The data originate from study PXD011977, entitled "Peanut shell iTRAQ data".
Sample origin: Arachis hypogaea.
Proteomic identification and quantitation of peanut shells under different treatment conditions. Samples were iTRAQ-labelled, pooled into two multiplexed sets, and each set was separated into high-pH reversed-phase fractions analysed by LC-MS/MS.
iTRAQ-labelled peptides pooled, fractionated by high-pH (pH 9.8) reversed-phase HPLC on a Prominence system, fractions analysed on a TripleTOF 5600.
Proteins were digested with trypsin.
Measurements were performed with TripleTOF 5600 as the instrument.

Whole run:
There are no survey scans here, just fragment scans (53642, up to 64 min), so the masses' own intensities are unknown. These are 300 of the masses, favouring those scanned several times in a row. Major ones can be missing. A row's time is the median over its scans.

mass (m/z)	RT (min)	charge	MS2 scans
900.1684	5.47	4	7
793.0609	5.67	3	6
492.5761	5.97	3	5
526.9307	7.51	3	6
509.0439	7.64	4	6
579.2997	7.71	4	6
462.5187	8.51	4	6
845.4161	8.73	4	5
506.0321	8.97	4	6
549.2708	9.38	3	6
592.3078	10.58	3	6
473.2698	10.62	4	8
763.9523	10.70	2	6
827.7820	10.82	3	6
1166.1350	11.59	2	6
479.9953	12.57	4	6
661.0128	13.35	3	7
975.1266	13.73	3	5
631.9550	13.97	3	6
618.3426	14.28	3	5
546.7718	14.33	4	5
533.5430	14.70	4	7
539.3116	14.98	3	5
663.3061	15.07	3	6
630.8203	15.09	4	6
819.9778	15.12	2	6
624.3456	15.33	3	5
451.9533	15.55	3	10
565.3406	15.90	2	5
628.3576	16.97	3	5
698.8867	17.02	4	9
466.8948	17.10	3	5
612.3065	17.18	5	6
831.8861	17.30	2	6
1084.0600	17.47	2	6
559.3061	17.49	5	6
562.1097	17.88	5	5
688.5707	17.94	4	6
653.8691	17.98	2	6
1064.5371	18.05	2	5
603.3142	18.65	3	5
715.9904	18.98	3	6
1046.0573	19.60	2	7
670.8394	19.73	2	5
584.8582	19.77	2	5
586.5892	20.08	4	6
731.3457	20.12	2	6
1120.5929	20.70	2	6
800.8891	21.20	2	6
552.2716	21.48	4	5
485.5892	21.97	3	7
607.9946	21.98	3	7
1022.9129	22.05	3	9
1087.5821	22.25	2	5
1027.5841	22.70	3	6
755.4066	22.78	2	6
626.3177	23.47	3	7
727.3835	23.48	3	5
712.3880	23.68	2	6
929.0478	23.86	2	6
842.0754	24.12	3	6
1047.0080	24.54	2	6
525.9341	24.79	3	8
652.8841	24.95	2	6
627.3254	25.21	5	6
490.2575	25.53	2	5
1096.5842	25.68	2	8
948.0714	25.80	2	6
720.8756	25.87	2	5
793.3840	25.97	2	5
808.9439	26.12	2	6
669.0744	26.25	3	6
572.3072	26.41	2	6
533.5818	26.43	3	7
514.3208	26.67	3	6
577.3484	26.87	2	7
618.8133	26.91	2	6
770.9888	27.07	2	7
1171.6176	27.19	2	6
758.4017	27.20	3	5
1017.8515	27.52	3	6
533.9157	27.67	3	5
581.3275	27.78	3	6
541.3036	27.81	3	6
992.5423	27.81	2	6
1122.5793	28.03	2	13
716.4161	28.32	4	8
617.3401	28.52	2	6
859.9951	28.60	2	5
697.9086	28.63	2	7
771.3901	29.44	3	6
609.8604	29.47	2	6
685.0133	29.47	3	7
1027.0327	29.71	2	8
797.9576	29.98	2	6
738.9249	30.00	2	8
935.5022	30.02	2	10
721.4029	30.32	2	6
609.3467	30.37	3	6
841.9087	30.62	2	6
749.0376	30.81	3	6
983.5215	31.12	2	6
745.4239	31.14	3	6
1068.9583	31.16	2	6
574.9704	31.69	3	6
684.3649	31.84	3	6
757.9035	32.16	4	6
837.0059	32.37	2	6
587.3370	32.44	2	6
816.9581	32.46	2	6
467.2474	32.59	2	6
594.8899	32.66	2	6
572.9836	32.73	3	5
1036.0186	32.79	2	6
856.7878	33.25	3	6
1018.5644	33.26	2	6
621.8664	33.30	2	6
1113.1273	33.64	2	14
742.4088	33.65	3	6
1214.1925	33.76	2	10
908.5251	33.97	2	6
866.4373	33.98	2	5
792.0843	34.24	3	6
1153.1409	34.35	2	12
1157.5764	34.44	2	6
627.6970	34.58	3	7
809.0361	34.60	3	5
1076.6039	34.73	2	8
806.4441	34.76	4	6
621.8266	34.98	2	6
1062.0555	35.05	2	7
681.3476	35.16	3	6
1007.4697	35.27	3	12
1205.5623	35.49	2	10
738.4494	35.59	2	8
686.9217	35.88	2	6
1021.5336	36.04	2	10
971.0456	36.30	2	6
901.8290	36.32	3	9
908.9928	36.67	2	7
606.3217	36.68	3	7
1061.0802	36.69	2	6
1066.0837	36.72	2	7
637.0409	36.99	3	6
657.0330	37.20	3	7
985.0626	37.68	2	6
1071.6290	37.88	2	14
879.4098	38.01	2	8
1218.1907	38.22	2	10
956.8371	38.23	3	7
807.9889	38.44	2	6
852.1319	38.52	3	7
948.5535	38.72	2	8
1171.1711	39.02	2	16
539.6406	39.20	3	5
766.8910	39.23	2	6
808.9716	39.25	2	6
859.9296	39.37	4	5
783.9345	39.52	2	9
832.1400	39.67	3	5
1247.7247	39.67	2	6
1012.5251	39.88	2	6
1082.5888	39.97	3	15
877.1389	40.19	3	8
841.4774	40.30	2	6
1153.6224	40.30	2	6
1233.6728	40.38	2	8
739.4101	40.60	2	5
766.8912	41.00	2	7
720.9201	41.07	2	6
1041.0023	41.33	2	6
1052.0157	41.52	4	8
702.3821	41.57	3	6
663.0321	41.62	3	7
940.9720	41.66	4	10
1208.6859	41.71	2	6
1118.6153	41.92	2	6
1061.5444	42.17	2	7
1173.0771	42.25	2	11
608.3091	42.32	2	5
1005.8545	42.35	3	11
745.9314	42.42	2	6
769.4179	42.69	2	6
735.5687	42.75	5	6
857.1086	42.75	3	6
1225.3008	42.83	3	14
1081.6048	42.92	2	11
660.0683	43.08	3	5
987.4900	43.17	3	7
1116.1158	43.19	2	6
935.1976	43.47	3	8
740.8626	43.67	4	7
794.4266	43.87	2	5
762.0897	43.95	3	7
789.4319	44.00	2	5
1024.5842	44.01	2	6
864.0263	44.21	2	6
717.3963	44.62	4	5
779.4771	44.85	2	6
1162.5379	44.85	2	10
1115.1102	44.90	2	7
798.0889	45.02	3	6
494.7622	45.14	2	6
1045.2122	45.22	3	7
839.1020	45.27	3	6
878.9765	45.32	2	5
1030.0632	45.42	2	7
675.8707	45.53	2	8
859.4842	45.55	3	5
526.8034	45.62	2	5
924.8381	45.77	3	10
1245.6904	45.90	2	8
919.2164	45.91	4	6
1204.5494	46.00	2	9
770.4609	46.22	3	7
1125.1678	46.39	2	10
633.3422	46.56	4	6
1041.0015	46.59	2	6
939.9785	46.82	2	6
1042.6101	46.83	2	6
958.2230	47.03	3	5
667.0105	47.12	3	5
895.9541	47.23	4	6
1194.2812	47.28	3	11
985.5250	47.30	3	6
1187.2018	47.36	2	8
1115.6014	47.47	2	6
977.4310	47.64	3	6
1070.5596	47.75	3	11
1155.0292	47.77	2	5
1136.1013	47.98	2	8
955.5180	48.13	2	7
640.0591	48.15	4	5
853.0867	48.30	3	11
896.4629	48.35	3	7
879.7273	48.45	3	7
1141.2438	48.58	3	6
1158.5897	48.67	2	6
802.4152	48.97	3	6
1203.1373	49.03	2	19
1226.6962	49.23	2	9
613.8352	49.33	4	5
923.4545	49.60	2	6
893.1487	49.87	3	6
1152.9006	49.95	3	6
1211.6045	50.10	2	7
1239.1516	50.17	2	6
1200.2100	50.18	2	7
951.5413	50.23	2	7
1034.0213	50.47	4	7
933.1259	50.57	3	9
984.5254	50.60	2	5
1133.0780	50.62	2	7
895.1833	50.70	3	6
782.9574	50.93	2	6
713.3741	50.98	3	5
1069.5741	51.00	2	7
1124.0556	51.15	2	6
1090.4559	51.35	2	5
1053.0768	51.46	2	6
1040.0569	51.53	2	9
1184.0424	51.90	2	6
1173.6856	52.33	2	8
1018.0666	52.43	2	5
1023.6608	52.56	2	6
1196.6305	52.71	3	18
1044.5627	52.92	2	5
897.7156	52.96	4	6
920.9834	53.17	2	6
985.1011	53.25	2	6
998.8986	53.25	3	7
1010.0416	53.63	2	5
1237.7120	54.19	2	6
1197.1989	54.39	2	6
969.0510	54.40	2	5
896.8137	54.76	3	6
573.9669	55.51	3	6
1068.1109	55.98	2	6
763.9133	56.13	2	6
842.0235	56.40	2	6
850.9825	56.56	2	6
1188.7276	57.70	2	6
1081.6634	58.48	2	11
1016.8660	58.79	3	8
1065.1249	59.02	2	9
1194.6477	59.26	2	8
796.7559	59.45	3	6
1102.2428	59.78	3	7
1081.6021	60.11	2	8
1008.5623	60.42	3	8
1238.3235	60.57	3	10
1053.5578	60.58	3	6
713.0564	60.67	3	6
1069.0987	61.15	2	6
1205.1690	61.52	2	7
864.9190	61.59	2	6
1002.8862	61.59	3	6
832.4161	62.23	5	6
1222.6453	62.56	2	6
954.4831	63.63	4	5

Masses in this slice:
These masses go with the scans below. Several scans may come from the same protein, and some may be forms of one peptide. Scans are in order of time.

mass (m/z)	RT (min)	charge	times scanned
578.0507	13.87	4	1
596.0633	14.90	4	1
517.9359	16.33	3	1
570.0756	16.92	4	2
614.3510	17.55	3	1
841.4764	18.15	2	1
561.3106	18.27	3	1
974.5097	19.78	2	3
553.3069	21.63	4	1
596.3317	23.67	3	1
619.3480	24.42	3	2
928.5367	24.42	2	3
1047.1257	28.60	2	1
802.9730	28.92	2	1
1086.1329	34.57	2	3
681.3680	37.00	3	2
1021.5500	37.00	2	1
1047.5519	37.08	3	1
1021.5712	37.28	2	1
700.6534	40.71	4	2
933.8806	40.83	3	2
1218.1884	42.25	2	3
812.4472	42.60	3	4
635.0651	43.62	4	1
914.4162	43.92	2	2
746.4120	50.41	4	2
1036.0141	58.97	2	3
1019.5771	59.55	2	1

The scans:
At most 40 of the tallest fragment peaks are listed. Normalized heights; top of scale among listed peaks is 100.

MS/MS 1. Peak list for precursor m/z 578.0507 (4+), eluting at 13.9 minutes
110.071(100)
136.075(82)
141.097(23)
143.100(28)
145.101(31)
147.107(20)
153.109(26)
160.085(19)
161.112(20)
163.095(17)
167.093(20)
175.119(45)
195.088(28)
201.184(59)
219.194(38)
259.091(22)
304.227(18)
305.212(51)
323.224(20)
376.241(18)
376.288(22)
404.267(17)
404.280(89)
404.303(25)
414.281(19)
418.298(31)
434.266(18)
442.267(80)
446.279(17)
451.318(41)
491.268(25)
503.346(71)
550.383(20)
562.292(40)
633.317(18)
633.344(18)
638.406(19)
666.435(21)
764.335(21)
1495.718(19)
Peak assignments: 110.07 is H immonium | 404.28 is b1 | 136.08 is Y immonium | 503.35 is b2 | 305.21 is cleaved tag | 175.12 is y1 | 562.29 is y5 | 376.29 is a1 | 1495.72 is y14
Peptide: [iTRAQ8plex]-VVYFPQGHSEQVAATTNR with an M+1 precursor [70%] or another sequence or form [30%]
From: Auxin response factor (Ahy_B02g058697, A0A445AF69), if the peptide is right

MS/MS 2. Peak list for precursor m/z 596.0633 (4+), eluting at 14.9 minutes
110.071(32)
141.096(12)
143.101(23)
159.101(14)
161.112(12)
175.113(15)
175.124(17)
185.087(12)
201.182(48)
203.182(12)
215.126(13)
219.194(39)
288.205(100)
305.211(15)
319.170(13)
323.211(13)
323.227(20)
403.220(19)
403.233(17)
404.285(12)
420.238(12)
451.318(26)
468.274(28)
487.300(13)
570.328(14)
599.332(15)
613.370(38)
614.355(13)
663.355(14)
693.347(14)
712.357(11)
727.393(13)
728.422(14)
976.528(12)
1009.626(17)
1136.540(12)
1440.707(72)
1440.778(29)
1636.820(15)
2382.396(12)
Peak assignments: 288.21 is y2 | 613.37 is y5 | 403.23 is y3 | 570.33 is b5++
Peptide: [iTRAQ8plex]-K[iTRAQ8plex]GSEEEGDITNPIN[Deamidated]LR [90%]
From: Allergen Ara h 1, clone P41B (P43238)

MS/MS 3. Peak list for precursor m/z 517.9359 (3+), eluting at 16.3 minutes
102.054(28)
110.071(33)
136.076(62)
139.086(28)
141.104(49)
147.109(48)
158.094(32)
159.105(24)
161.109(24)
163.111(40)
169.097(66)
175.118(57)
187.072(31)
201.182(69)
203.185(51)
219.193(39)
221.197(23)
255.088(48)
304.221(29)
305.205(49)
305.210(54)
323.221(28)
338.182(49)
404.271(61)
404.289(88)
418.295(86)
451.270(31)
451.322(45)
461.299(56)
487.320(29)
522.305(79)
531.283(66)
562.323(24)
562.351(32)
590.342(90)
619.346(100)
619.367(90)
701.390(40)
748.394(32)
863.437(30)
Peak assignments: 619.35 is y5 | 590.34 is b3 | 404.29 is b1 | 522.31 is y4 | 136.08 is Y immonium | 175.12 is y1 | 461.30 is b2 | 305.21 is cleaved tag | 338.18 is y2 | 158.09 is y1-NH3 | 562.35 is a3 | 748.39 is y6 | 451.27 is y3 | 863.44 is y7 | 102.05 is E immonium
Peptide: [iTRAQ8plex]-VGEVDEPAIYR [99%]
From: Dolichyl-diphosphooligosaccharide--protein glycosyltransferase 48 kDa subunit (Ahy_B03g068147, A0A445A8R7)

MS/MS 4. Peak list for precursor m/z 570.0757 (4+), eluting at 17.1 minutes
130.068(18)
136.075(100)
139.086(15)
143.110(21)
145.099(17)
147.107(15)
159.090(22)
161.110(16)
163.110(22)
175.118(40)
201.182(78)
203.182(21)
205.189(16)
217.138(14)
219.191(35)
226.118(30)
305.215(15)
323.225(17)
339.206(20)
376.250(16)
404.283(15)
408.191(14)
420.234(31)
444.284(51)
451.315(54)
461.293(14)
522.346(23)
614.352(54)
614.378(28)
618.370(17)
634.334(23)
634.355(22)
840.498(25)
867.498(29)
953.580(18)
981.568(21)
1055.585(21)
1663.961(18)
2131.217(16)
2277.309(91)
Peak assignments: 136.08 is Y immonium | 614.35 is y5 | 175.12 is y1 | 981.57 is b5 | 1663.96 is b8 | 305.22 is cleaved tag | 408.19 is internal PFY
Peptide: [iTRAQ8plex]-RPFYLYSK[iTRAQ8plex]PQITR [90%]
From: diaminopimelate decarboxylase (Ahy_B10g105507, A0A444X8L1)

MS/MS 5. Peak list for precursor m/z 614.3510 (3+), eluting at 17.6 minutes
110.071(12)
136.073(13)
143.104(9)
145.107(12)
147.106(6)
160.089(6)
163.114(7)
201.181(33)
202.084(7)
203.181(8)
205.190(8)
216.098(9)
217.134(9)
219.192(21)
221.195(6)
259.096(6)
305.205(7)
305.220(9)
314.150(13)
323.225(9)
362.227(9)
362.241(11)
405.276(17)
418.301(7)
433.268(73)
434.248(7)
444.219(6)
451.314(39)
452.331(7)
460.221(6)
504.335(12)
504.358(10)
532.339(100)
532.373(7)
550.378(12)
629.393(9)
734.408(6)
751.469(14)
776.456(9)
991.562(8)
Peak assignments: 532.34 is b3 | 433.27 is b2 | 451.31 is y1 | 405.28 is a2 | 751.47 is y4 | 550.38 is y2 | 504.34 is a3 | 362.23 is b1 | 776.46 is b5 | 216.10 is internal SQ | 629.39 is b4 | 991.56 is b7 | 532.37 is y2-H2O
Peptide: [iTRAQ8plex]-GAVPFSQVSNVK[iTRAQ8plex] [99%]
From: Inositol-tetrakisphosphate 1-kinase (Ahy_A01g001989, A0A445EPW6)

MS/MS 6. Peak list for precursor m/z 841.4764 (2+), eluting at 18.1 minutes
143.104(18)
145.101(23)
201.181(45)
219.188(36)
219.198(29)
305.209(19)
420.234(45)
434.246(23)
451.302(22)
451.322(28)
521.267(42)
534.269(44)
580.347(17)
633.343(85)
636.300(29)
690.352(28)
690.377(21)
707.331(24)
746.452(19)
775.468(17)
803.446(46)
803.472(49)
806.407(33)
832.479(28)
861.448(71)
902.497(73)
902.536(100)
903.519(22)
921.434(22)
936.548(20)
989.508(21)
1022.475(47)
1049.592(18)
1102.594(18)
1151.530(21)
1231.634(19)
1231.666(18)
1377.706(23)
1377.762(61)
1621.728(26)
Peak assignments: 633.34 is b3 | 861.45 is b5 | 803.47 is y4-H2O | 420.23 is b1 | 534.27 is b2 | 832.48 is precursor-H2O++ | 989.51 is b6 | 1231.63 is b8 | 305.21 is cleaved tag | 1049.59 is y6 | 1102.59 is b7 | 580.35 is y2
Peptide: [iTRAQ8plex]-DNVIDQIEK[iTRAQ8plex] [99%]
From: Allergen Ara h 1, clone P41B (P43238)

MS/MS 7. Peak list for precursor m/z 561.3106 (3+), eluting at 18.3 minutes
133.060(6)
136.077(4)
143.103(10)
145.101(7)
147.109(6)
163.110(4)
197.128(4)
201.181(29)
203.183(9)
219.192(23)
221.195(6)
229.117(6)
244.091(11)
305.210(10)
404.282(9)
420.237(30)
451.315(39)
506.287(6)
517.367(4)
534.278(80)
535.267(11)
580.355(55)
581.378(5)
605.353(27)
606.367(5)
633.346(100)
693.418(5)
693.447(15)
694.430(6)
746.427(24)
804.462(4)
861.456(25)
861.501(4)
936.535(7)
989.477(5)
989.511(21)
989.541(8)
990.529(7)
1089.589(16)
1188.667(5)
The same neutral mass as scan 6, in a different charge state and at about the same time. Recurring here: that scan's b1, b2, b3, b5, b6 and y2.
Peak assignments: 633.35 is b3 | 534.28 is b2 | 580.36 is y2 | 451.32 is y1 | 420.24 is b1 | 605.35 is a3 | 861.46 is b5 | 746.43 is b4 | 989.51 is b6 | 693.45 is y3 | 244.09 is internal DQ | 305.21 is cleaved tag | 936.54 is y5 | 229.12 is internal ID | 506.29 is a2 | 804.46 is y4-NH3
Peptide: [iTRAQ8plex]-DNVIDQIEK[iTRAQ8plex] [99%]
From: Allergen Ara h 1, clone P41B (P43238)

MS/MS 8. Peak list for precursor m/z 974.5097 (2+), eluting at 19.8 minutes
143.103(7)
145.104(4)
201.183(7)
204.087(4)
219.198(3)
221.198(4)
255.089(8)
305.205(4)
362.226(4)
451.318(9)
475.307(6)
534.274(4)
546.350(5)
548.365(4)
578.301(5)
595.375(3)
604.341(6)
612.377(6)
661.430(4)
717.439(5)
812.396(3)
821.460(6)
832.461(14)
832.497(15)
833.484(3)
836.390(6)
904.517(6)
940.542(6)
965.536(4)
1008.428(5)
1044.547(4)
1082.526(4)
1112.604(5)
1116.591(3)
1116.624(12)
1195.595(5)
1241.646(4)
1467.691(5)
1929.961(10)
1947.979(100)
Peak assignments: 1947.98 is precursor | 612.38 is y5 | 940.54 is y8 | 836.39 is b5 | 1112.60 is y10 | 1008.43 is b7 | 578.30 is b3 | 362.23 is b1 | 1241.65 is y11
Peptide: [iTRAQ8plex]-GSEEEGDITNPINLR [90%]
From: Allergen Ara h 1, clone P41B (P43238)

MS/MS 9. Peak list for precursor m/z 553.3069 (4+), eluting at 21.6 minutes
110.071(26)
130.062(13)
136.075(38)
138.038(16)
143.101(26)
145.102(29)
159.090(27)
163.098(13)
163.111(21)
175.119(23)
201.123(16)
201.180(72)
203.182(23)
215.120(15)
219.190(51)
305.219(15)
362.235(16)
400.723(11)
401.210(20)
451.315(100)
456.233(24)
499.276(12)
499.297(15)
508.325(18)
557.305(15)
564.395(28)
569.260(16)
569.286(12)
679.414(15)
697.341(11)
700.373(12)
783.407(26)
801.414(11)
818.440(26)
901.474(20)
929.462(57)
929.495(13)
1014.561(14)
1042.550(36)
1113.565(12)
Peak assignments: 451.32 is y1 | 929.46 is b6 | 1042.55 is b7 | 564.40 is y2 | 110.07 is H immonium | 783.41 is b5-H2O | 456.23 is b6-H2O++ | 401.21 is b5++ | 901.47 is a6 | 362.24 is b1 | 499.30 is b2 | 557.31 is b8++ | 1014.56 is a7 | 700.37 is b4 | 801.41 is b5
Peptide: [iTRAQ8plex]-GHSNTQIAIGTFDIK[iTRAQ8plex] [99%]
From: Alpha-carbonic anhydrase domain-containing protein (Ahy_A02g005624, A0A445E7P8)

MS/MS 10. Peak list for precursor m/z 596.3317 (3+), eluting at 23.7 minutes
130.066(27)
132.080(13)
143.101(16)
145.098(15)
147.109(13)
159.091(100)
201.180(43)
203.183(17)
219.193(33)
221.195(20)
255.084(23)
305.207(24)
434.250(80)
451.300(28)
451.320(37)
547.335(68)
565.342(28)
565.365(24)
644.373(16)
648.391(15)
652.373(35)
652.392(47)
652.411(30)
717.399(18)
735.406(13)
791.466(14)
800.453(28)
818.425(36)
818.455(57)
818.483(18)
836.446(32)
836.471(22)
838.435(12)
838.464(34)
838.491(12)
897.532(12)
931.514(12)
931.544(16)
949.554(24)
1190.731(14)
Peak assignments: 159.09 is W immonium | 434.25 is b1 | 547.34 is b2 | 818.46 is b5-H2O | 652.39 is y3 | 451.32 is y1 | 838.46 is y4 | 565.37 is y2 | 949.55 is b6 | 836.47 is b5 | 717.40 is b4-H2O | 931.54 is b6-H2O | 648.39 is b3 | 735.41 is b4
Peptide: [iTRAQ8plex]-ELTSTIWSNK[iTRAQ8plex] [99%]
From: AB hydrolase-1 domain-containing protein (Ahy_A02g005613, A0A445E760)

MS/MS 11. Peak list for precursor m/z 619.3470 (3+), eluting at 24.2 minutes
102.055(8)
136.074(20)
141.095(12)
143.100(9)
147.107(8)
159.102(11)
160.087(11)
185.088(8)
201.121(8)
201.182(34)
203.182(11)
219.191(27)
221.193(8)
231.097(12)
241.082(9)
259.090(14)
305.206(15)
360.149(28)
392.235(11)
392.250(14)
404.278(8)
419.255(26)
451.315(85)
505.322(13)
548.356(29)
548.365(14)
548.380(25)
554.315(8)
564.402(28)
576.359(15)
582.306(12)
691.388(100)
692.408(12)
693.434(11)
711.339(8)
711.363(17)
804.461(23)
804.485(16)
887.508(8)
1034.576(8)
Peak assignments: 691.39 is b4 | 451.32 is y1 | 564.40 is y2 | 804.49 is b5 | 576.36 is b3 | 259.09 is internal EE | 392.25 is b1 | 548.37 is a3 | 505.32 is b2 | 231.10 is internal TE | 693.43 is y3 | 241.08 is internal EE-H2O | 1034.58 is b7 | 102.06 is E immonium | 887.51 is b6-H2O
Peptide: [iTRAQ8plex]-SLADITEEEIK[iTRAQ8plex] [99%]
From: Inositol-tetrakisphosphate 1-kinase (Ahy_A01g001989, A0A445EPW6)

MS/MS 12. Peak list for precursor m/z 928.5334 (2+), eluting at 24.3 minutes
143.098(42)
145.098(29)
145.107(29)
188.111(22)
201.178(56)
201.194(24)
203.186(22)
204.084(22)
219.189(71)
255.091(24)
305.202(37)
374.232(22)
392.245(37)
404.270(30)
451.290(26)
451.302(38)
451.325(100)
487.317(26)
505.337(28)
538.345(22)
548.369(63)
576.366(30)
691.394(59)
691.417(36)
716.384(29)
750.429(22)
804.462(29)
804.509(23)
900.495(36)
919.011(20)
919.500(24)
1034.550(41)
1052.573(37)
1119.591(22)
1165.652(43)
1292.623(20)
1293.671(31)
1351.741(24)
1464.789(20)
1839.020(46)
The same neutral mass as scan 11, at another charge and at about the same time. Recurring here: that scan's b1, b3, b4 and y1.
Peak assignments: 451.33 is y1 | 548.37 is a3 | 691.39 is b4 | 1165.65 is y7 | 1034.55 is b7 | 1052.57 is y6 | 392.25 is b1 | 576.37 is b3 | 804.46 is b5 | 505.34 is b2 | 487.32 is b2-H2O | 1351.74 is y9 | 1464.79 is y10
Peptide: [iTRAQ8plex]-SLADITEEEIK[iTRAQ8plex] [99%]
From: Inositol-tetrakisphosphate 1-kinase (Ahy_A01g001989, A0A445EPW6)

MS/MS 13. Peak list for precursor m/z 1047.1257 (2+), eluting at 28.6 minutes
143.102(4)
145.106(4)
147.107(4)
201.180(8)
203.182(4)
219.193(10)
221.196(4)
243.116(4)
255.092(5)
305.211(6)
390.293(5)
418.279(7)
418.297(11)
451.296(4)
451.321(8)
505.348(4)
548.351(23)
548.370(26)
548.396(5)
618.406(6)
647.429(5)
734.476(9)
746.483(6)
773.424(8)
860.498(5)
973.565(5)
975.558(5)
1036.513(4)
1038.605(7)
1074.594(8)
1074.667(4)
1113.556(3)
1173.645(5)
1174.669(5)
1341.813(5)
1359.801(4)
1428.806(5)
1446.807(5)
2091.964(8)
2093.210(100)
Peak assignments: 548.37 is y2 | 418.30 is b1 | 734.48 is y4 | 451.32 is y1 | 1074.59 is b7 | 1038.61 is precursor-NH3++ | 746.48 is b4 | 305.21 is cleaved tag | 618.41 is b3 | 1428.81 is b11-H2O | 975.56 is b6 | 1446.81 is b11 | 647.43 is y3 | 860.50 is b5 | 1359.80 is b10
Peptide: [iTRAQ8plex]-LSLQNDVVSVSVPK[iTRAQ8plex] [99%]
From: Inositol-tetrakisphosphate 1-kinase (Ahy_A01g001989, A0A445EPW6)

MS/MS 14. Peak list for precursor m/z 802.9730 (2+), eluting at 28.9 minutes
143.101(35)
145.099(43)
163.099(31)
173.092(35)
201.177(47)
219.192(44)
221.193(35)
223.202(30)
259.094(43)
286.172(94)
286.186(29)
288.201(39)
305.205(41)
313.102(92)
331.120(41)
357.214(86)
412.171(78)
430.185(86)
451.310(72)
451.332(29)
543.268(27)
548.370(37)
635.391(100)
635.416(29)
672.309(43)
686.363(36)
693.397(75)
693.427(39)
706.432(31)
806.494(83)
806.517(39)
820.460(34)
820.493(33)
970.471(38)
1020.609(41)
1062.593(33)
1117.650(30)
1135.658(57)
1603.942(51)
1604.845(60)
Peak assignments: 286.17 is b3 | 357.21 is b4 | 806.49 is y4 | 451.31 is y1 | 1135.66 is y7 | 145.10 is a2 | 1020.61 is y6 | 693.43 is y3 | 686.36 is b7 | 173.09 is b2 | 1117.65 is y7-H2O
Peptide: TAIAIDTILNQK[iTRAQ8plex] [99%]
From: ATP synthase subunit alpha (atp1, A0A8F2YUP9)

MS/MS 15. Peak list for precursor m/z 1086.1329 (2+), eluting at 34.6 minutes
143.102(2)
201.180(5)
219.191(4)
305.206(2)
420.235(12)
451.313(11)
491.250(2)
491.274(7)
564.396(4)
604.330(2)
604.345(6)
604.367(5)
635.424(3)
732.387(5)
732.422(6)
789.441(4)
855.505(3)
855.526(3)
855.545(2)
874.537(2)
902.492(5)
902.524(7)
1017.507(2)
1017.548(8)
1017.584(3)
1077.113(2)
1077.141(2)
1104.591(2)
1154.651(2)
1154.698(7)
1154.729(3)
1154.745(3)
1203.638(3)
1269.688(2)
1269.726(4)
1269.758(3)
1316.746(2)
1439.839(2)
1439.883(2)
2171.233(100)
Peak assignments: 420.24 is b1 | 451.31 is y1 | 1017.55 is b7 | 1154.70 is y8 | 902.52 is b6 | 491.27 is b2 | 732.42 is b4 | 604.37 is b3 | 1269.73 is y9 | 789.44 is b5 | 564.40 is y2 | 855.53 is y5 | 1203.64 is b9 | 1104.59 is b8 | 1439.84 is y11 | 1077.11 is precursor-H2O++ | 1316.75 is b10
Peptide: [iTRAQ8plex]-DALQGLN[Deamidated]SVIGYAIK[iTRAQ8plex] [99%]
From: diaminopimelate decarboxylase (Ahy_B10g105507, A0A444X8L1)

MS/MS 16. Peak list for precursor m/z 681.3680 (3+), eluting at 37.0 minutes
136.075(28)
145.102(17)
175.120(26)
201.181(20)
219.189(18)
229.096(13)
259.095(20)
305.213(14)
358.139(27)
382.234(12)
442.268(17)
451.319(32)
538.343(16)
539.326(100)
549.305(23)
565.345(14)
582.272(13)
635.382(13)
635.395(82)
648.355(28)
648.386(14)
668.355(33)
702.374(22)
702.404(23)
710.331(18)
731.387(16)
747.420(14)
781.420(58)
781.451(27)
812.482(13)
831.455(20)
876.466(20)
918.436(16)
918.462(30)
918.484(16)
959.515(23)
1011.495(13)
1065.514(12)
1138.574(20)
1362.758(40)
Peak assignments: 635.40 is y3 | 668.36 is b3 | 451.32 is y1 | 781.45 is b4 | 1138.57 is b7 | 538.34 is y2 | 305.21 is cleaved tag
Peptide: [iTRAQ8plex]-DTFLPMELGVPSK[iTRAQ8plex] [99%]
From: Auxin response factor (Ahy_B02g058697, A0A445AF69)

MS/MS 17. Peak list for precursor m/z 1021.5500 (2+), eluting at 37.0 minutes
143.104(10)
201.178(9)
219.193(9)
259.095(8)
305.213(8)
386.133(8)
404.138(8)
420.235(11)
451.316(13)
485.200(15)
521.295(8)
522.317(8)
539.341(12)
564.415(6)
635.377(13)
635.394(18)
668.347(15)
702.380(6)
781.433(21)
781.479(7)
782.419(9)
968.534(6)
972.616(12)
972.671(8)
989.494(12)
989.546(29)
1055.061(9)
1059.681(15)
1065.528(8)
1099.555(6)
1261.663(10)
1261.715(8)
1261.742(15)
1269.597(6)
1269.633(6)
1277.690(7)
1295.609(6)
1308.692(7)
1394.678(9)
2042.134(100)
The same neutral mass as scan 16, at another charge and at about the same time. Recurring here: scan 16's b3, b4, y1 and y3.
Peak assignments: 2042.13 is precursor | 781.43 is b4 | 635.39 is y3 | 668.35 is b3 | 451.32 is y1 | 420.24 is b1 | 305.21 is cleaved tag | 1261.72 is y9 | 521.30 is b2 | 1308.69 is b9
Peptide: [iTRAQ8plex]-DTFLPMELGVPSK[iTRAQ8plex] [99%]
From: Auxin response factor (Ahy_B02g058697, A0A445AF69)

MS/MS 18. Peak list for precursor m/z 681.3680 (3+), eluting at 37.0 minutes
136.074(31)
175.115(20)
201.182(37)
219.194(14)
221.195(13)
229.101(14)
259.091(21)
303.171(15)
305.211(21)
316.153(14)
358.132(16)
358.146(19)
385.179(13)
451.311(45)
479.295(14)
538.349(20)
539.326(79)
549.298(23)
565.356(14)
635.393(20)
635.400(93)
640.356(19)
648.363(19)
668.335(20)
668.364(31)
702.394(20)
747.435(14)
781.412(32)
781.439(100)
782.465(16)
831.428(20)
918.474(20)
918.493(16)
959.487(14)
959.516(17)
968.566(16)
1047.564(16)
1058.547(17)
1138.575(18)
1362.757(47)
The same precursor as scan 16 and at about the same time. The peaks in common include scan 16's b3, b4, b7, y1, y2 and y3.
Peak assignments: 781.44 is b4 | 635.40 is y3 | 451.31 is y1 | 668.36 is b3 | 305.21 is cleaved tag | 538.35 is y2 | 640.36 is a3 | 1138.58 is b7
Peptide: [iTRAQ8plex]-DTFLPMELGVPSK[iTRAQ8plex] [99%]
From: Auxin response factor (Ahy_B02g058697, A0A445AF69)

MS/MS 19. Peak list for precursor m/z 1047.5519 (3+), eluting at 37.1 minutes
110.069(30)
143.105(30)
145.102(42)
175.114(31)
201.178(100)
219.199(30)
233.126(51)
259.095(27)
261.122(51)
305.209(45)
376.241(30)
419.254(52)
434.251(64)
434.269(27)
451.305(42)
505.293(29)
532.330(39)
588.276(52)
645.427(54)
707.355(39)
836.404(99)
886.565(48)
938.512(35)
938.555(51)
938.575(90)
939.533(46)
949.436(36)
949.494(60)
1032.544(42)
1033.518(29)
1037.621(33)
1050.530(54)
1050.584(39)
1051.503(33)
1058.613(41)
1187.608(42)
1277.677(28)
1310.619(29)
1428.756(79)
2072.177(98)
Peak assignments: 836.40 is b5 | 434.25 is b1 | 949.49 is b6 | 1050.53 is b7 | 588.28 is internal PYAQQ | 938.56 is y5 | 1058.61 is y6-NH3 | 707.36 is b4 | 110.07 is H immonium | 505.29 is b2 | 1310.62 is b9 | 1277.68 is y8
Peptide: [iTRAQ8plex]-EASDELTPYAQQLLDSHPYLNK[iTRAQ8plex] [90%]
From: Mechanosensitive ion channel MscS domain-containing protein (Ahy_B02g057359, A0A445AC52)

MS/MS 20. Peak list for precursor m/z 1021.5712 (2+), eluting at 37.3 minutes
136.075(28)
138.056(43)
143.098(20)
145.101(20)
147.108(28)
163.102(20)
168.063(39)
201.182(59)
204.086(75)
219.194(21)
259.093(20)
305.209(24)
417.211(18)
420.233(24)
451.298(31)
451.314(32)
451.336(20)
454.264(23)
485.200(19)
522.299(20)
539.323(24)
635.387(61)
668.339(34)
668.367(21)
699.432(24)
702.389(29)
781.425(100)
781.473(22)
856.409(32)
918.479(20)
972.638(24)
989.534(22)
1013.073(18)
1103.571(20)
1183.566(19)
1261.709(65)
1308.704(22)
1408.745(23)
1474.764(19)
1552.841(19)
Same precursor as scan 17 and at about the same time. Recurring here: that scan's b1, b4, b9, y1, y3 and y9.
Peak assignments: 781.43 is b4 | 1261.71 is y9 | 635.39 is y3 | 451.31 is y1 | 420.23 is b1 | 305.21 is cleaved tag | 1308.70 is b9 | 668.37 is b3 | 1013.07 is precursor-NH3++
Peptide: [iTRAQ8plex]-DTFLPMELGVPSK[iTRAQ8plex] [90%]
From: Auxin response factor (Ahy_B02g058697, A0A445AF69)

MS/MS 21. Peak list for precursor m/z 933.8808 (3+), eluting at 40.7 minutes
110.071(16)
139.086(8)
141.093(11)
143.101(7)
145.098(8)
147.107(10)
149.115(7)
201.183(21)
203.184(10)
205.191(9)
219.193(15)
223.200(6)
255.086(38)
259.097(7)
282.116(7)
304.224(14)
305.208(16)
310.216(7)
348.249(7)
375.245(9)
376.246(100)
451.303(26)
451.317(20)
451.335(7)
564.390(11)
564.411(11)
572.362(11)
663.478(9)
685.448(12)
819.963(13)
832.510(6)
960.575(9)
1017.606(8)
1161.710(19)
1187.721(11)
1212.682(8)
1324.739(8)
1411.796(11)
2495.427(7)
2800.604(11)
Peak assignments: 376.25 is b1 | 451.32 is y1 | 1161.71 is y8 | 110.07 is H immonium | 819.96 is b13++ | 685.45 is b4 | 572.36 is b3 | 1187.72 is b9 | 564.41 is y2 | 1411.80 is b11 | 663.48 is y3 | 960.58 is b6 | 1212.68 is y20++ | 1017.61 is b7 | 348.25 is a1 | 282.12 is internal GHS | 832.51 is b5
Peptide: [iTRAQ8plex]-APVLFQGIGHSLNPSNSLVLK[iTRAQ8plex] [99%]
From: Dolichyl-diphosphooligosaccharide--protein glycosyltransferase 48 kDa subunit (Ahy_B03g068147, A0A445A8R7)

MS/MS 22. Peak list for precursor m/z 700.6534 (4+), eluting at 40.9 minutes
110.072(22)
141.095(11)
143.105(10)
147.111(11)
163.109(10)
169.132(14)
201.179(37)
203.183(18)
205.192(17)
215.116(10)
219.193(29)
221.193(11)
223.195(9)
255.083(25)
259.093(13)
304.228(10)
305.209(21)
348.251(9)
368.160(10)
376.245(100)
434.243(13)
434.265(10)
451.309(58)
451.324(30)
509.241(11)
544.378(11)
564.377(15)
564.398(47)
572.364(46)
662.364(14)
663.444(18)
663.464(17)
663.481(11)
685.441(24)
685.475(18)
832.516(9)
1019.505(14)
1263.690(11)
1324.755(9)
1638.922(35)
Same neutral mass as scan 21, in a different charge state and at about the same time. Recurring here: scan 21's b1, b3, b4, b5, y1, y2 and y3.
Peak assignments: 376.25 is b1 | 451.31 is y1 | 564.40 is y2 | 572.36 is b3 | 1638.92 is b13 | 685.44 is b4 | 110.07 is H immonium | 305.21 is cleaved tag | 663.46 is y3 | 544.38 is a3 | 832.52 is b5 | 348.25 is a1 | 1324.76 is b10
Peptide: [iTRAQ8plex]-APVLFQGIGHSLNPSNSLVLK[iTRAQ8plex] [90%]
From: Dolichyl-diphosphooligosaccharide--protein glycosyltransferase 48 kDa subunit (Ahy_B03g068147, A0A445A8R7)

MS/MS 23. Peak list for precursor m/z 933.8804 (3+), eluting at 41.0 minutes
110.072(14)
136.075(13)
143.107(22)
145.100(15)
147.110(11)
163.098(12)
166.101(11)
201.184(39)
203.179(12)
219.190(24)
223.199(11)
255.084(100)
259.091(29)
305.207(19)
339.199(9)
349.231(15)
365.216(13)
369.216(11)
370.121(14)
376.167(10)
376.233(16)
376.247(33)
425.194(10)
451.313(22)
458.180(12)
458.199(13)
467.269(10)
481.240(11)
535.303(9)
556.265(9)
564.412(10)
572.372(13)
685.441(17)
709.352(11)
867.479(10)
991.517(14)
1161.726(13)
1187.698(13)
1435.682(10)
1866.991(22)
The same precursor as scan 21 and at about the same time. The peaks in common include that scan's b1, b3, b4, b9, y1, y2 and y8.
Peak assignments: 376.25 is b1 | 451.31 is y1 | 685.44 is b4 | 110.07 is H immonium | 1161.73 is y8 | 572.37 is b3 | 1187.70 is b9 | 564.41 is y2
Peptide: [iTRAQ8plex]-APVLFQGIGHSLNPSNSLVLK[iTRAQ8plex] [90%]
From: Dolichyl-diphosphooligosaccharide--protein glycosyltransferase 48 kDa subunit (Ahy_B03g068147, A0A445A8R7)

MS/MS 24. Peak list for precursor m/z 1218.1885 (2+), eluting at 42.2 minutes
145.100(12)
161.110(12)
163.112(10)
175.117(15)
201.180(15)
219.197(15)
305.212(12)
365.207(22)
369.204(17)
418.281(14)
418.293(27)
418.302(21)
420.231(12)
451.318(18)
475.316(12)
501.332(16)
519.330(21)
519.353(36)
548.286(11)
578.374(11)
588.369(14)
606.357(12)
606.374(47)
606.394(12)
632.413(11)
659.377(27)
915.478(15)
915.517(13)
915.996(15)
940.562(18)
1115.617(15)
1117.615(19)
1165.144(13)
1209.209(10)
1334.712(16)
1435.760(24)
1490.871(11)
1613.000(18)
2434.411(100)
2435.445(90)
Peak assignments: 606.37 is b3 | 519.35 is b2 | 659.38 is y6 | 418.29 is b1 | 1435.76 is y14 | 940.56 is y9-H2O | 501.33 is b2-H2O | 1334.71 is y13 | 175.12 is y1 | 915.48 is y18++ | 588.37 is b3-H2O | 305.21 is cleaved tag | 578.37 is a3
Peptide: [iTRAQ8plex]-LTSPPSLTGTSMSLVSVVQAR [90%]
From: Dolichyl-diphosphooligosaccharide--protein glycosyltransferase 48 kDa subunit (Ahy_B03g068147, A0A445A8R7)

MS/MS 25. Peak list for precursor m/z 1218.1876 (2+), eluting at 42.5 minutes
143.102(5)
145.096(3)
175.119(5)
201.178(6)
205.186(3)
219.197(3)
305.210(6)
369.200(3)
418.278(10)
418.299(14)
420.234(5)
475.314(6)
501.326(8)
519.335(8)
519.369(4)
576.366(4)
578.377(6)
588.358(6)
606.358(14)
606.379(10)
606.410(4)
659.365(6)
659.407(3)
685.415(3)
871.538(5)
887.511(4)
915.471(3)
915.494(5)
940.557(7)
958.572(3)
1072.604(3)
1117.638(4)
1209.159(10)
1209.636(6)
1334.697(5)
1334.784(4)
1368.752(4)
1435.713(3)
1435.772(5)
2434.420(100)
Same precursor as scan 24 and at about the same time. The peaks in common include that scan's b1, b3, y1, y13, y14 and y18++.
Peak assignments: 418.30 is b1 | 606.38 is b3 | 1209.16 is precursor-H2O++ | 501.33 is b2-H2O | 519.34 is b2 | 940.56 is y9-H2O | 578.38 is a3 | 588.36 is b3-H2O | 915.49 is y18++ | 175.12 is y1 | 1334.70 is y13 | 871.54 is y8 | 1435.77 is y14 | 887.51 is b6 | 685.42 is b4-H2O | 958.57 is y9
Peptide: [iTRAQ8plex]-LTSPPSLTGTSMSLVSVVQAR [90%]
From: Dolichyl-diphosphooligosaccharide--protein glycosyltransferase 48 kDa subunit (Ahy_B03g068147, A0A445A8R7)

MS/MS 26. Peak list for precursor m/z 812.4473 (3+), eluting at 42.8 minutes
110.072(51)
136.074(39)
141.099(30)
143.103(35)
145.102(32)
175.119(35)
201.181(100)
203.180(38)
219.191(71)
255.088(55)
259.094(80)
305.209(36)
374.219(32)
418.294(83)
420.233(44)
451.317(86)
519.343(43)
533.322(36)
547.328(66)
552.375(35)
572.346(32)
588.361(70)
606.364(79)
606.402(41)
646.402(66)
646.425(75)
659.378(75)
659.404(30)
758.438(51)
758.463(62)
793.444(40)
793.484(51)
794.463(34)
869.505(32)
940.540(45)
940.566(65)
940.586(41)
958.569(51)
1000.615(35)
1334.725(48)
The same neutral mass as scan 25, at another charge and at about the same time. Recurring here: scan 25's b1, b2, y1, y9 and y13.
Peak assignments: 418.29 is b1 | 659.38 is y6 | 588.36 is b3-H2O | 940.57 is y9-H2O | 758.46 is y7 | 958.57 is y9 | 1334.73 is y13 | 519.34 is b2 | 175.12 is y1 | 1000.62 is b7 | 374.22 is y3 | 869.51 is b6-H2O | 572.35 is y5
Peptide: [iTRAQ8plex]-LTSPPSLTGTSMSLVSVVQAR [99%]
From: Dolichyl-diphosphooligosaccharide--protein glycosyltransferase 48 kDa subunit (Ahy_B03g068147, A0A445A8R7)

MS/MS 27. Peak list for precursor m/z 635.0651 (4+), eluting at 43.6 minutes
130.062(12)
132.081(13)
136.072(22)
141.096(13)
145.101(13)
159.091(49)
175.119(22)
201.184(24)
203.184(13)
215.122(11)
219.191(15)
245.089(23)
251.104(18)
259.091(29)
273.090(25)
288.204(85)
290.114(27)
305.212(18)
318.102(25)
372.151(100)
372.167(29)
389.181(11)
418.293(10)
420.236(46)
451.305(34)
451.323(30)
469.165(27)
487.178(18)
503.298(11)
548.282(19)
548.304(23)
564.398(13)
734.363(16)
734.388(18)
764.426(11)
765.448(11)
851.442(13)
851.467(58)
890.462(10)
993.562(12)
Peak assignments: 159.09 is W immonium | 420.24 is b1 | 451.32 is y1 | 548.30 is b2 | 136.07 is Y immonium | 305.21 is cleaved tag | 734.39 is b3 | 564.40 is y2 | 993.56 is y5 | 890.46 is b5
Peptide: [iTRAQ8plex]-DQWVGFNEYTWDQLK[iTRAQ8plex] [90%]
From: non-specific serine/threonine protein kinase (Ahy_B03g068305, A0A445A9G1)

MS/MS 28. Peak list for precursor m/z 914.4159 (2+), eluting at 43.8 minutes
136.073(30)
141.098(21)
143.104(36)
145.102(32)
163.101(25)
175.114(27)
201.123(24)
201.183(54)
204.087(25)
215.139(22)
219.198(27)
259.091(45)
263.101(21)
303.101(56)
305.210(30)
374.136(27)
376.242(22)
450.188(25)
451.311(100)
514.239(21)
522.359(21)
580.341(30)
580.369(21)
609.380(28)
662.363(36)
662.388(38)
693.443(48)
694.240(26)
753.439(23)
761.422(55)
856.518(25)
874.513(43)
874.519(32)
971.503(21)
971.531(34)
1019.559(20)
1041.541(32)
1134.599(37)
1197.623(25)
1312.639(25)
Peak assignments: 451.31 is y1 | 303.10 is b2 | 693.44 is y3 | 1134.60 is y6 | 971.53 is y5 | 136.07 is Y immonium | 694.24 is b5 | 856.52 is y4 | 580.37 is y2
Peptide: [Acetyl]-MEFDEYDYLEK[iTRAQ8plex] [99%]
From: RRM domain-containing protein (Ahy_B10g104299, A0A444X554)

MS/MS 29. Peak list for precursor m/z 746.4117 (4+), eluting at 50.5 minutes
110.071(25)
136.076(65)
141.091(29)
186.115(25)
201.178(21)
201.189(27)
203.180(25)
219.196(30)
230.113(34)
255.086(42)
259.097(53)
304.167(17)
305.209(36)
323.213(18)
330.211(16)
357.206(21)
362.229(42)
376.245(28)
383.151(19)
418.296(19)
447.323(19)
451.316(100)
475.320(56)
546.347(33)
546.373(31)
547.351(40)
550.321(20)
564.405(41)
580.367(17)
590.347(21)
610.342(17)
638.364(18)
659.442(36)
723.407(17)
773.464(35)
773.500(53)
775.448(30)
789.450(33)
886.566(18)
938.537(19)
Peak assignments: 451.32 is y1 | 475.32 is b2 | 362.23 is b1 | 564.41 is y2 | 659.44 is b4 | 546.35 is b3 | 938.54 is y6 | 447.32 is a2 | 886.57 is b6 | 304.17 is internal VFG
Peptide: [iTRAQ8plex]-GIALNLEN[Deamidated]ENVGIVVFGSDTAIK[iTRAQ8plex] [30%] or [iTRAQ8plex]-GIALNLENEN[Deamidated]VGIVVFGSDTAIK[iTRAQ8plex] [25%] or [iTRAQ8plex]-GIALNLENENVGIVVFGSDTAIK[iTRAQ8plex] with an M+1 precursor [25%] or another sequence or form [20%]
From: ATP synthase subunit alpha (atp1, A0A8F2YUP9)

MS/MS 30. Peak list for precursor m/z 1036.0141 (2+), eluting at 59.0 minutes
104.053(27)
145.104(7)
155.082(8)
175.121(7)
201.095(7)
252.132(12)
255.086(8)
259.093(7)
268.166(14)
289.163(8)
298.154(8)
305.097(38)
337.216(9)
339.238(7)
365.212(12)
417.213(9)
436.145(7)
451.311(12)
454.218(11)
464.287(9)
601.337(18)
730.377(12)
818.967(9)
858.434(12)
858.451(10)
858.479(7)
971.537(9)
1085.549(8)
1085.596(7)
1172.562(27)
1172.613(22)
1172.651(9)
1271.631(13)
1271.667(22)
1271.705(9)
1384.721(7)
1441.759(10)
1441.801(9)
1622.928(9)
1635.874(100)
Peak assignments: 1635.87 is y15 | 305.10 is b2 | 104.05 is M immonium | 1271.67 is y11 | 1172.61 is y10 | 601.34 is y5 | 268.17 is internal PGL | 252.13 is internal PPG | 730.38 is y6 | 1441.76 is y13 | 858.45 is y7 | 417.21 is y3 | 464.29 is internal PPGLV | 971.54 is y8 | 289.16 is y2 | 155.08 is internal PG | 1085.55 is y9 | 436.15 is b3 | 175.12 is y1
Peptide: [Acetyl]-MMMPPGLVSNLQEALQNR [99%]
From: Survival protein SurE-like phosphatase/nucleotidase domain-containing protein (Ahy_B08g094366, A0A444Y8Y9)

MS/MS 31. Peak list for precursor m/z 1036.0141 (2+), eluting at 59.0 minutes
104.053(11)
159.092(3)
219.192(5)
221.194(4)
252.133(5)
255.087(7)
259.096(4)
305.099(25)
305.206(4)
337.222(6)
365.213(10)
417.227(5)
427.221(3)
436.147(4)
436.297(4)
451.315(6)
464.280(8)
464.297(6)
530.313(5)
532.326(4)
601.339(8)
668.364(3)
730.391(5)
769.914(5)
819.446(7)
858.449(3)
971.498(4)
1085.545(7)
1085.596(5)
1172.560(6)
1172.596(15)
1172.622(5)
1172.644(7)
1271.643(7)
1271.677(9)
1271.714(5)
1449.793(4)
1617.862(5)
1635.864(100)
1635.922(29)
Same precursor as scan 30 and at about the same time. Shared peaks include that scan's b2, b3, y5, y6, y7, y10, y11 and y15.
Peak assignments: 1635.86 is y15 | 305.10 is b2 | 1172.60 is y10 | 104.05 is M immonium | 1271.68 is y11 | 601.34 is y5 | 417.23 is y3 | 769.91 is y14++ | 730.39 is y6 | 530.31 is y4 | 1085.60 is y9 | 1617.86 is y15-H2O | 436.15 is b3 | 858.45 is y7
Peptide: [Acetyl]-MMMPPGLVSNLQEALQNR [99%]
From: Survival protein SurE-like phosphatase/nucleotidase domain-containing protein (Ahy_B08g094366, A0A444Y8Y9)

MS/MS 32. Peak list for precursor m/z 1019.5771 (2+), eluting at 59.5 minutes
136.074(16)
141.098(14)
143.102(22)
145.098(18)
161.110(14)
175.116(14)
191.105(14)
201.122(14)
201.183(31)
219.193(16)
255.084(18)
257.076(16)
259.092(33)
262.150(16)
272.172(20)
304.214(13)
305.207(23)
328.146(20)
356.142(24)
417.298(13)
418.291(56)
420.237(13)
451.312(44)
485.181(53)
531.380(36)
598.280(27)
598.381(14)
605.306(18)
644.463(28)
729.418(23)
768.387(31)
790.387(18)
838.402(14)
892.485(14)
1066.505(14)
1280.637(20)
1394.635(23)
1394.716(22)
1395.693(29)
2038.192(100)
Peak assignments: 418.29 is b1 | 531.38 is b2 | 644.46 is b3 | 1394.72 is y12 | 1280.64 is y11 | 790.39 is y7 | 262.15 is y2 | 175.12 is y1 | 1066.51 is y9
Peptide: [iTRAQ8plex]-LLINTLFEVVNSESR [99%]
From: AAA+ ATPase domain-containing protein (Ahy_A08g041238, A0A445C241)

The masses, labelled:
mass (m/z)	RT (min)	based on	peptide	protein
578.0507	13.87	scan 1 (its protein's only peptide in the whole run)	[iTRAQ8plex]-VVYFPQGHSEQVAATTNR with an M+1 precursor (uncertain)	Auxin response factor (A0A445AF69), if the peptide is right (rests on one peptide)
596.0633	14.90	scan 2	[iTRAQ8plex]-K[iTRAQ8plex]GSEEEGDITNPIN[Deamidated]LR	Allergen Ara h 1, clone P41B (P43238)
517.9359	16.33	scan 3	[iTRAQ8plex]-VGEVDEPAIYR	Dolichyl-diphosphooligosaccharide--protein glycosyltransferase 48 kDa subunit (A0A445A8R7)
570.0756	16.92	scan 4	[iTRAQ8plex]-RPFYLYSK[iTRAQ8plex]PQITR	diaminopimelate decarboxylase (A0A444X8L1)
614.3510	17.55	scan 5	[iTRAQ8plex]-GAVPFSQVSNVK[iTRAQ8plex]	Inositol-tetrakisphosphate 1-kinase (A0A445EPW6)
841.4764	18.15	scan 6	[iTRAQ8plex]-DNVIDQIEK[iTRAQ8plex]	Allergen Ara h 1, clone P41B (P43238)
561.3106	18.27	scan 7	[iTRAQ8plex]-DNVIDQIEK[iTRAQ8plex]	Allergen Ara h 1, clone P41B (P43238)
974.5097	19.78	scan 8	[iTRAQ8plex]-GSEEEGDITNPINLR	Allergen Ara h 1, clone P41B (P43238)
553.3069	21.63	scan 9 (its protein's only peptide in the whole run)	[iTRAQ8plex]-GHSNTQIAIGTFDIK[iTRAQ8plex]	Alpha-carbonic anhydrase domain-containing protein (A0A445E7P8) (rests on one peptide)
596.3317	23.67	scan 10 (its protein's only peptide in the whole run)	[iTRAQ8plex]-ELTSTIWSNK[iTRAQ8plex]	AB hydrolase-1 domain-containing protein (A0A445E760) (rests on one peptide)
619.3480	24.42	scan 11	[iTRAQ8plex]-SLADITEEEIK[iTRAQ8plex]	Inositol-tetrakisphosphate 1-kinase (A0A445EPW6)
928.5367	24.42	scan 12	[iTRAQ8plex]-SLADITEEEIK[iTRAQ8plex]	Inositol-tetrakisphosphate 1-kinase (A0A445EPW6)
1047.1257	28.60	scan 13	[iTRAQ8plex]-LSLQNDVVSVSVPK[iTRAQ8plex]	Inositol-tetrakisphosphate 1-kinase (A0A445EPW6)
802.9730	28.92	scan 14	TAIAIDTILNQK[iTRAQ8plex]	atp1
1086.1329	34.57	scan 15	[iTRAQ8plex]-DALQGLN[Deamidated]SVIGYAIK[iTRAQ8plex]	diaminopimelate decarboxylase (A0A444X8L1)
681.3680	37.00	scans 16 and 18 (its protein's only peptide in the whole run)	[iTRAQ8plex]-DTFLPMELGVPSK[iTRAQ8plex]	Auxin response factor (A0A445AF69) (rests on one peptide)
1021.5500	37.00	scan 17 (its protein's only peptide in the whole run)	[iTRAQ8plex]-DTFLPMELGVPSK[iTRAQ8plex]	Auxin response factor (A0A445AF69) (rests on one peptide)
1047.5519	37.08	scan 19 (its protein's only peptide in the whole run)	[iTRAQ8plex]-EASDELTPYAQQLLDSHPYLNK[iTRAQ8plex]	Mechanosensitive ion channel MscS domain-containing protein (A0A445AC52) (rests on one peptide)
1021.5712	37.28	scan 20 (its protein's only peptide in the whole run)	[iTRAQ8plex]-DTFLPMELGVPSK[iTRAQ8plex]	Auxin response factor (A0A445AF69) (rests on one peptide)
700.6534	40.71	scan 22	[iTRAQ8plex]-APVLFQGIGHSLNPSNSLVLK[iTRAQ8plex]	Dolichyl-diphosphooligosaccharide--protein glycosyltransferase 48 kDa subunit (A0A445A8R7)
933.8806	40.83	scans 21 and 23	[iTRAQ8plex]-APVLFQGIGHSLNPSNSLVLK[iTRAQ8plex]	Dolichyl-diphosphooligosaccharide--protein glycosyltransferase 48 kDa subunit (A0A445A8R7)
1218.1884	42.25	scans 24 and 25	[iTRAQ8plex]-LTSPPSLTGTSMSLVSVVQAR	Dolichyl-diphosphooligosaccharide--protein glycosyltransferase 48 kDa subunit (A0A445A8R7)
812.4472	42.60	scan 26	[iTRAQ8plex]-LTSPPSLTGTSMSLVSVVQAR	Dolichyl-diphosphooligosaccharide--protein glycosyltransferase 48 kDa subunit (A0A445A8R7)
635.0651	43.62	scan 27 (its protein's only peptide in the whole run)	[iTRAQ8plex]-DQWVGFNEYTWDQLK[iTRAQ8plex]	non-specific serine/threonine protein kinase (A0A445A9G1) (rests on one peptide)
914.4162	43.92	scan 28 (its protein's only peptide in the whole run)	[Acetyl]-MEFDEYDYLEK[iTRAQ8plex]	RRM domain-containing protein (A0A444X554) (rests on one peptide)
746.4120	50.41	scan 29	[iTRAQ8plex]-GIALNLEN[Deamidated]ENVGIVVFGSDTAIK[iTRAQ8plex] (modification uncertain)	atp1
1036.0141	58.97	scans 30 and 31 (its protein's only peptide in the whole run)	[Acetyl]-MMMPPGLVSNLQEALQNR	Survival protein SurE-like phosphatase/nucleotidase domain-containing protein (A0A444Y8Y9) (rests on one peptide)
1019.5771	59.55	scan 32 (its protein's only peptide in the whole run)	[iTRAQ8plex]-LLINTLFEVVNSESR	AAA+ ATPase domain-containing protein (A0A445C241) (rests on one peptide)

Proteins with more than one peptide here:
- Scans 2, 6, 7 and 8: 3 peptides of Allergen Ara h 1, clone P41B (P43238). These scans cover residues 386-401 and 548-556 of its 626 residues.
- Scans 3, 21, 22, 23, 24, 25 and 26: 3 peptides of Dolichyl-diphosphooligosaccharide--protein glycosyltransferase 48 kDa subunit (Ahy_B03g068147, A0A445A8R7). These scans cover residues 177-197, 214-234 and 299-309 of its 434 residues.
- Scans 4 and 15: 2 peptides of diaminopimelate decarboxylase (Ahy_B10g105507, A0A444X8L1). These scans cover residues 95-107 and 114-128 of its 490 residues.
- Scans 5, 11, 12 and 13: 3 peptides of Inositol-tetrakisphosphate 1-kinase (Ahy_A01g001989, A0A445EPW6). These scans cover residues 108-121, 205-215 and 219-230 of its 315 residues.
- Scans 14 and 29: 2 peptides of ATP synthase subunit alpha (atp1, A0A8F2YUP9). These scans cover residues 63-85 and 178-189 of its 507 residues.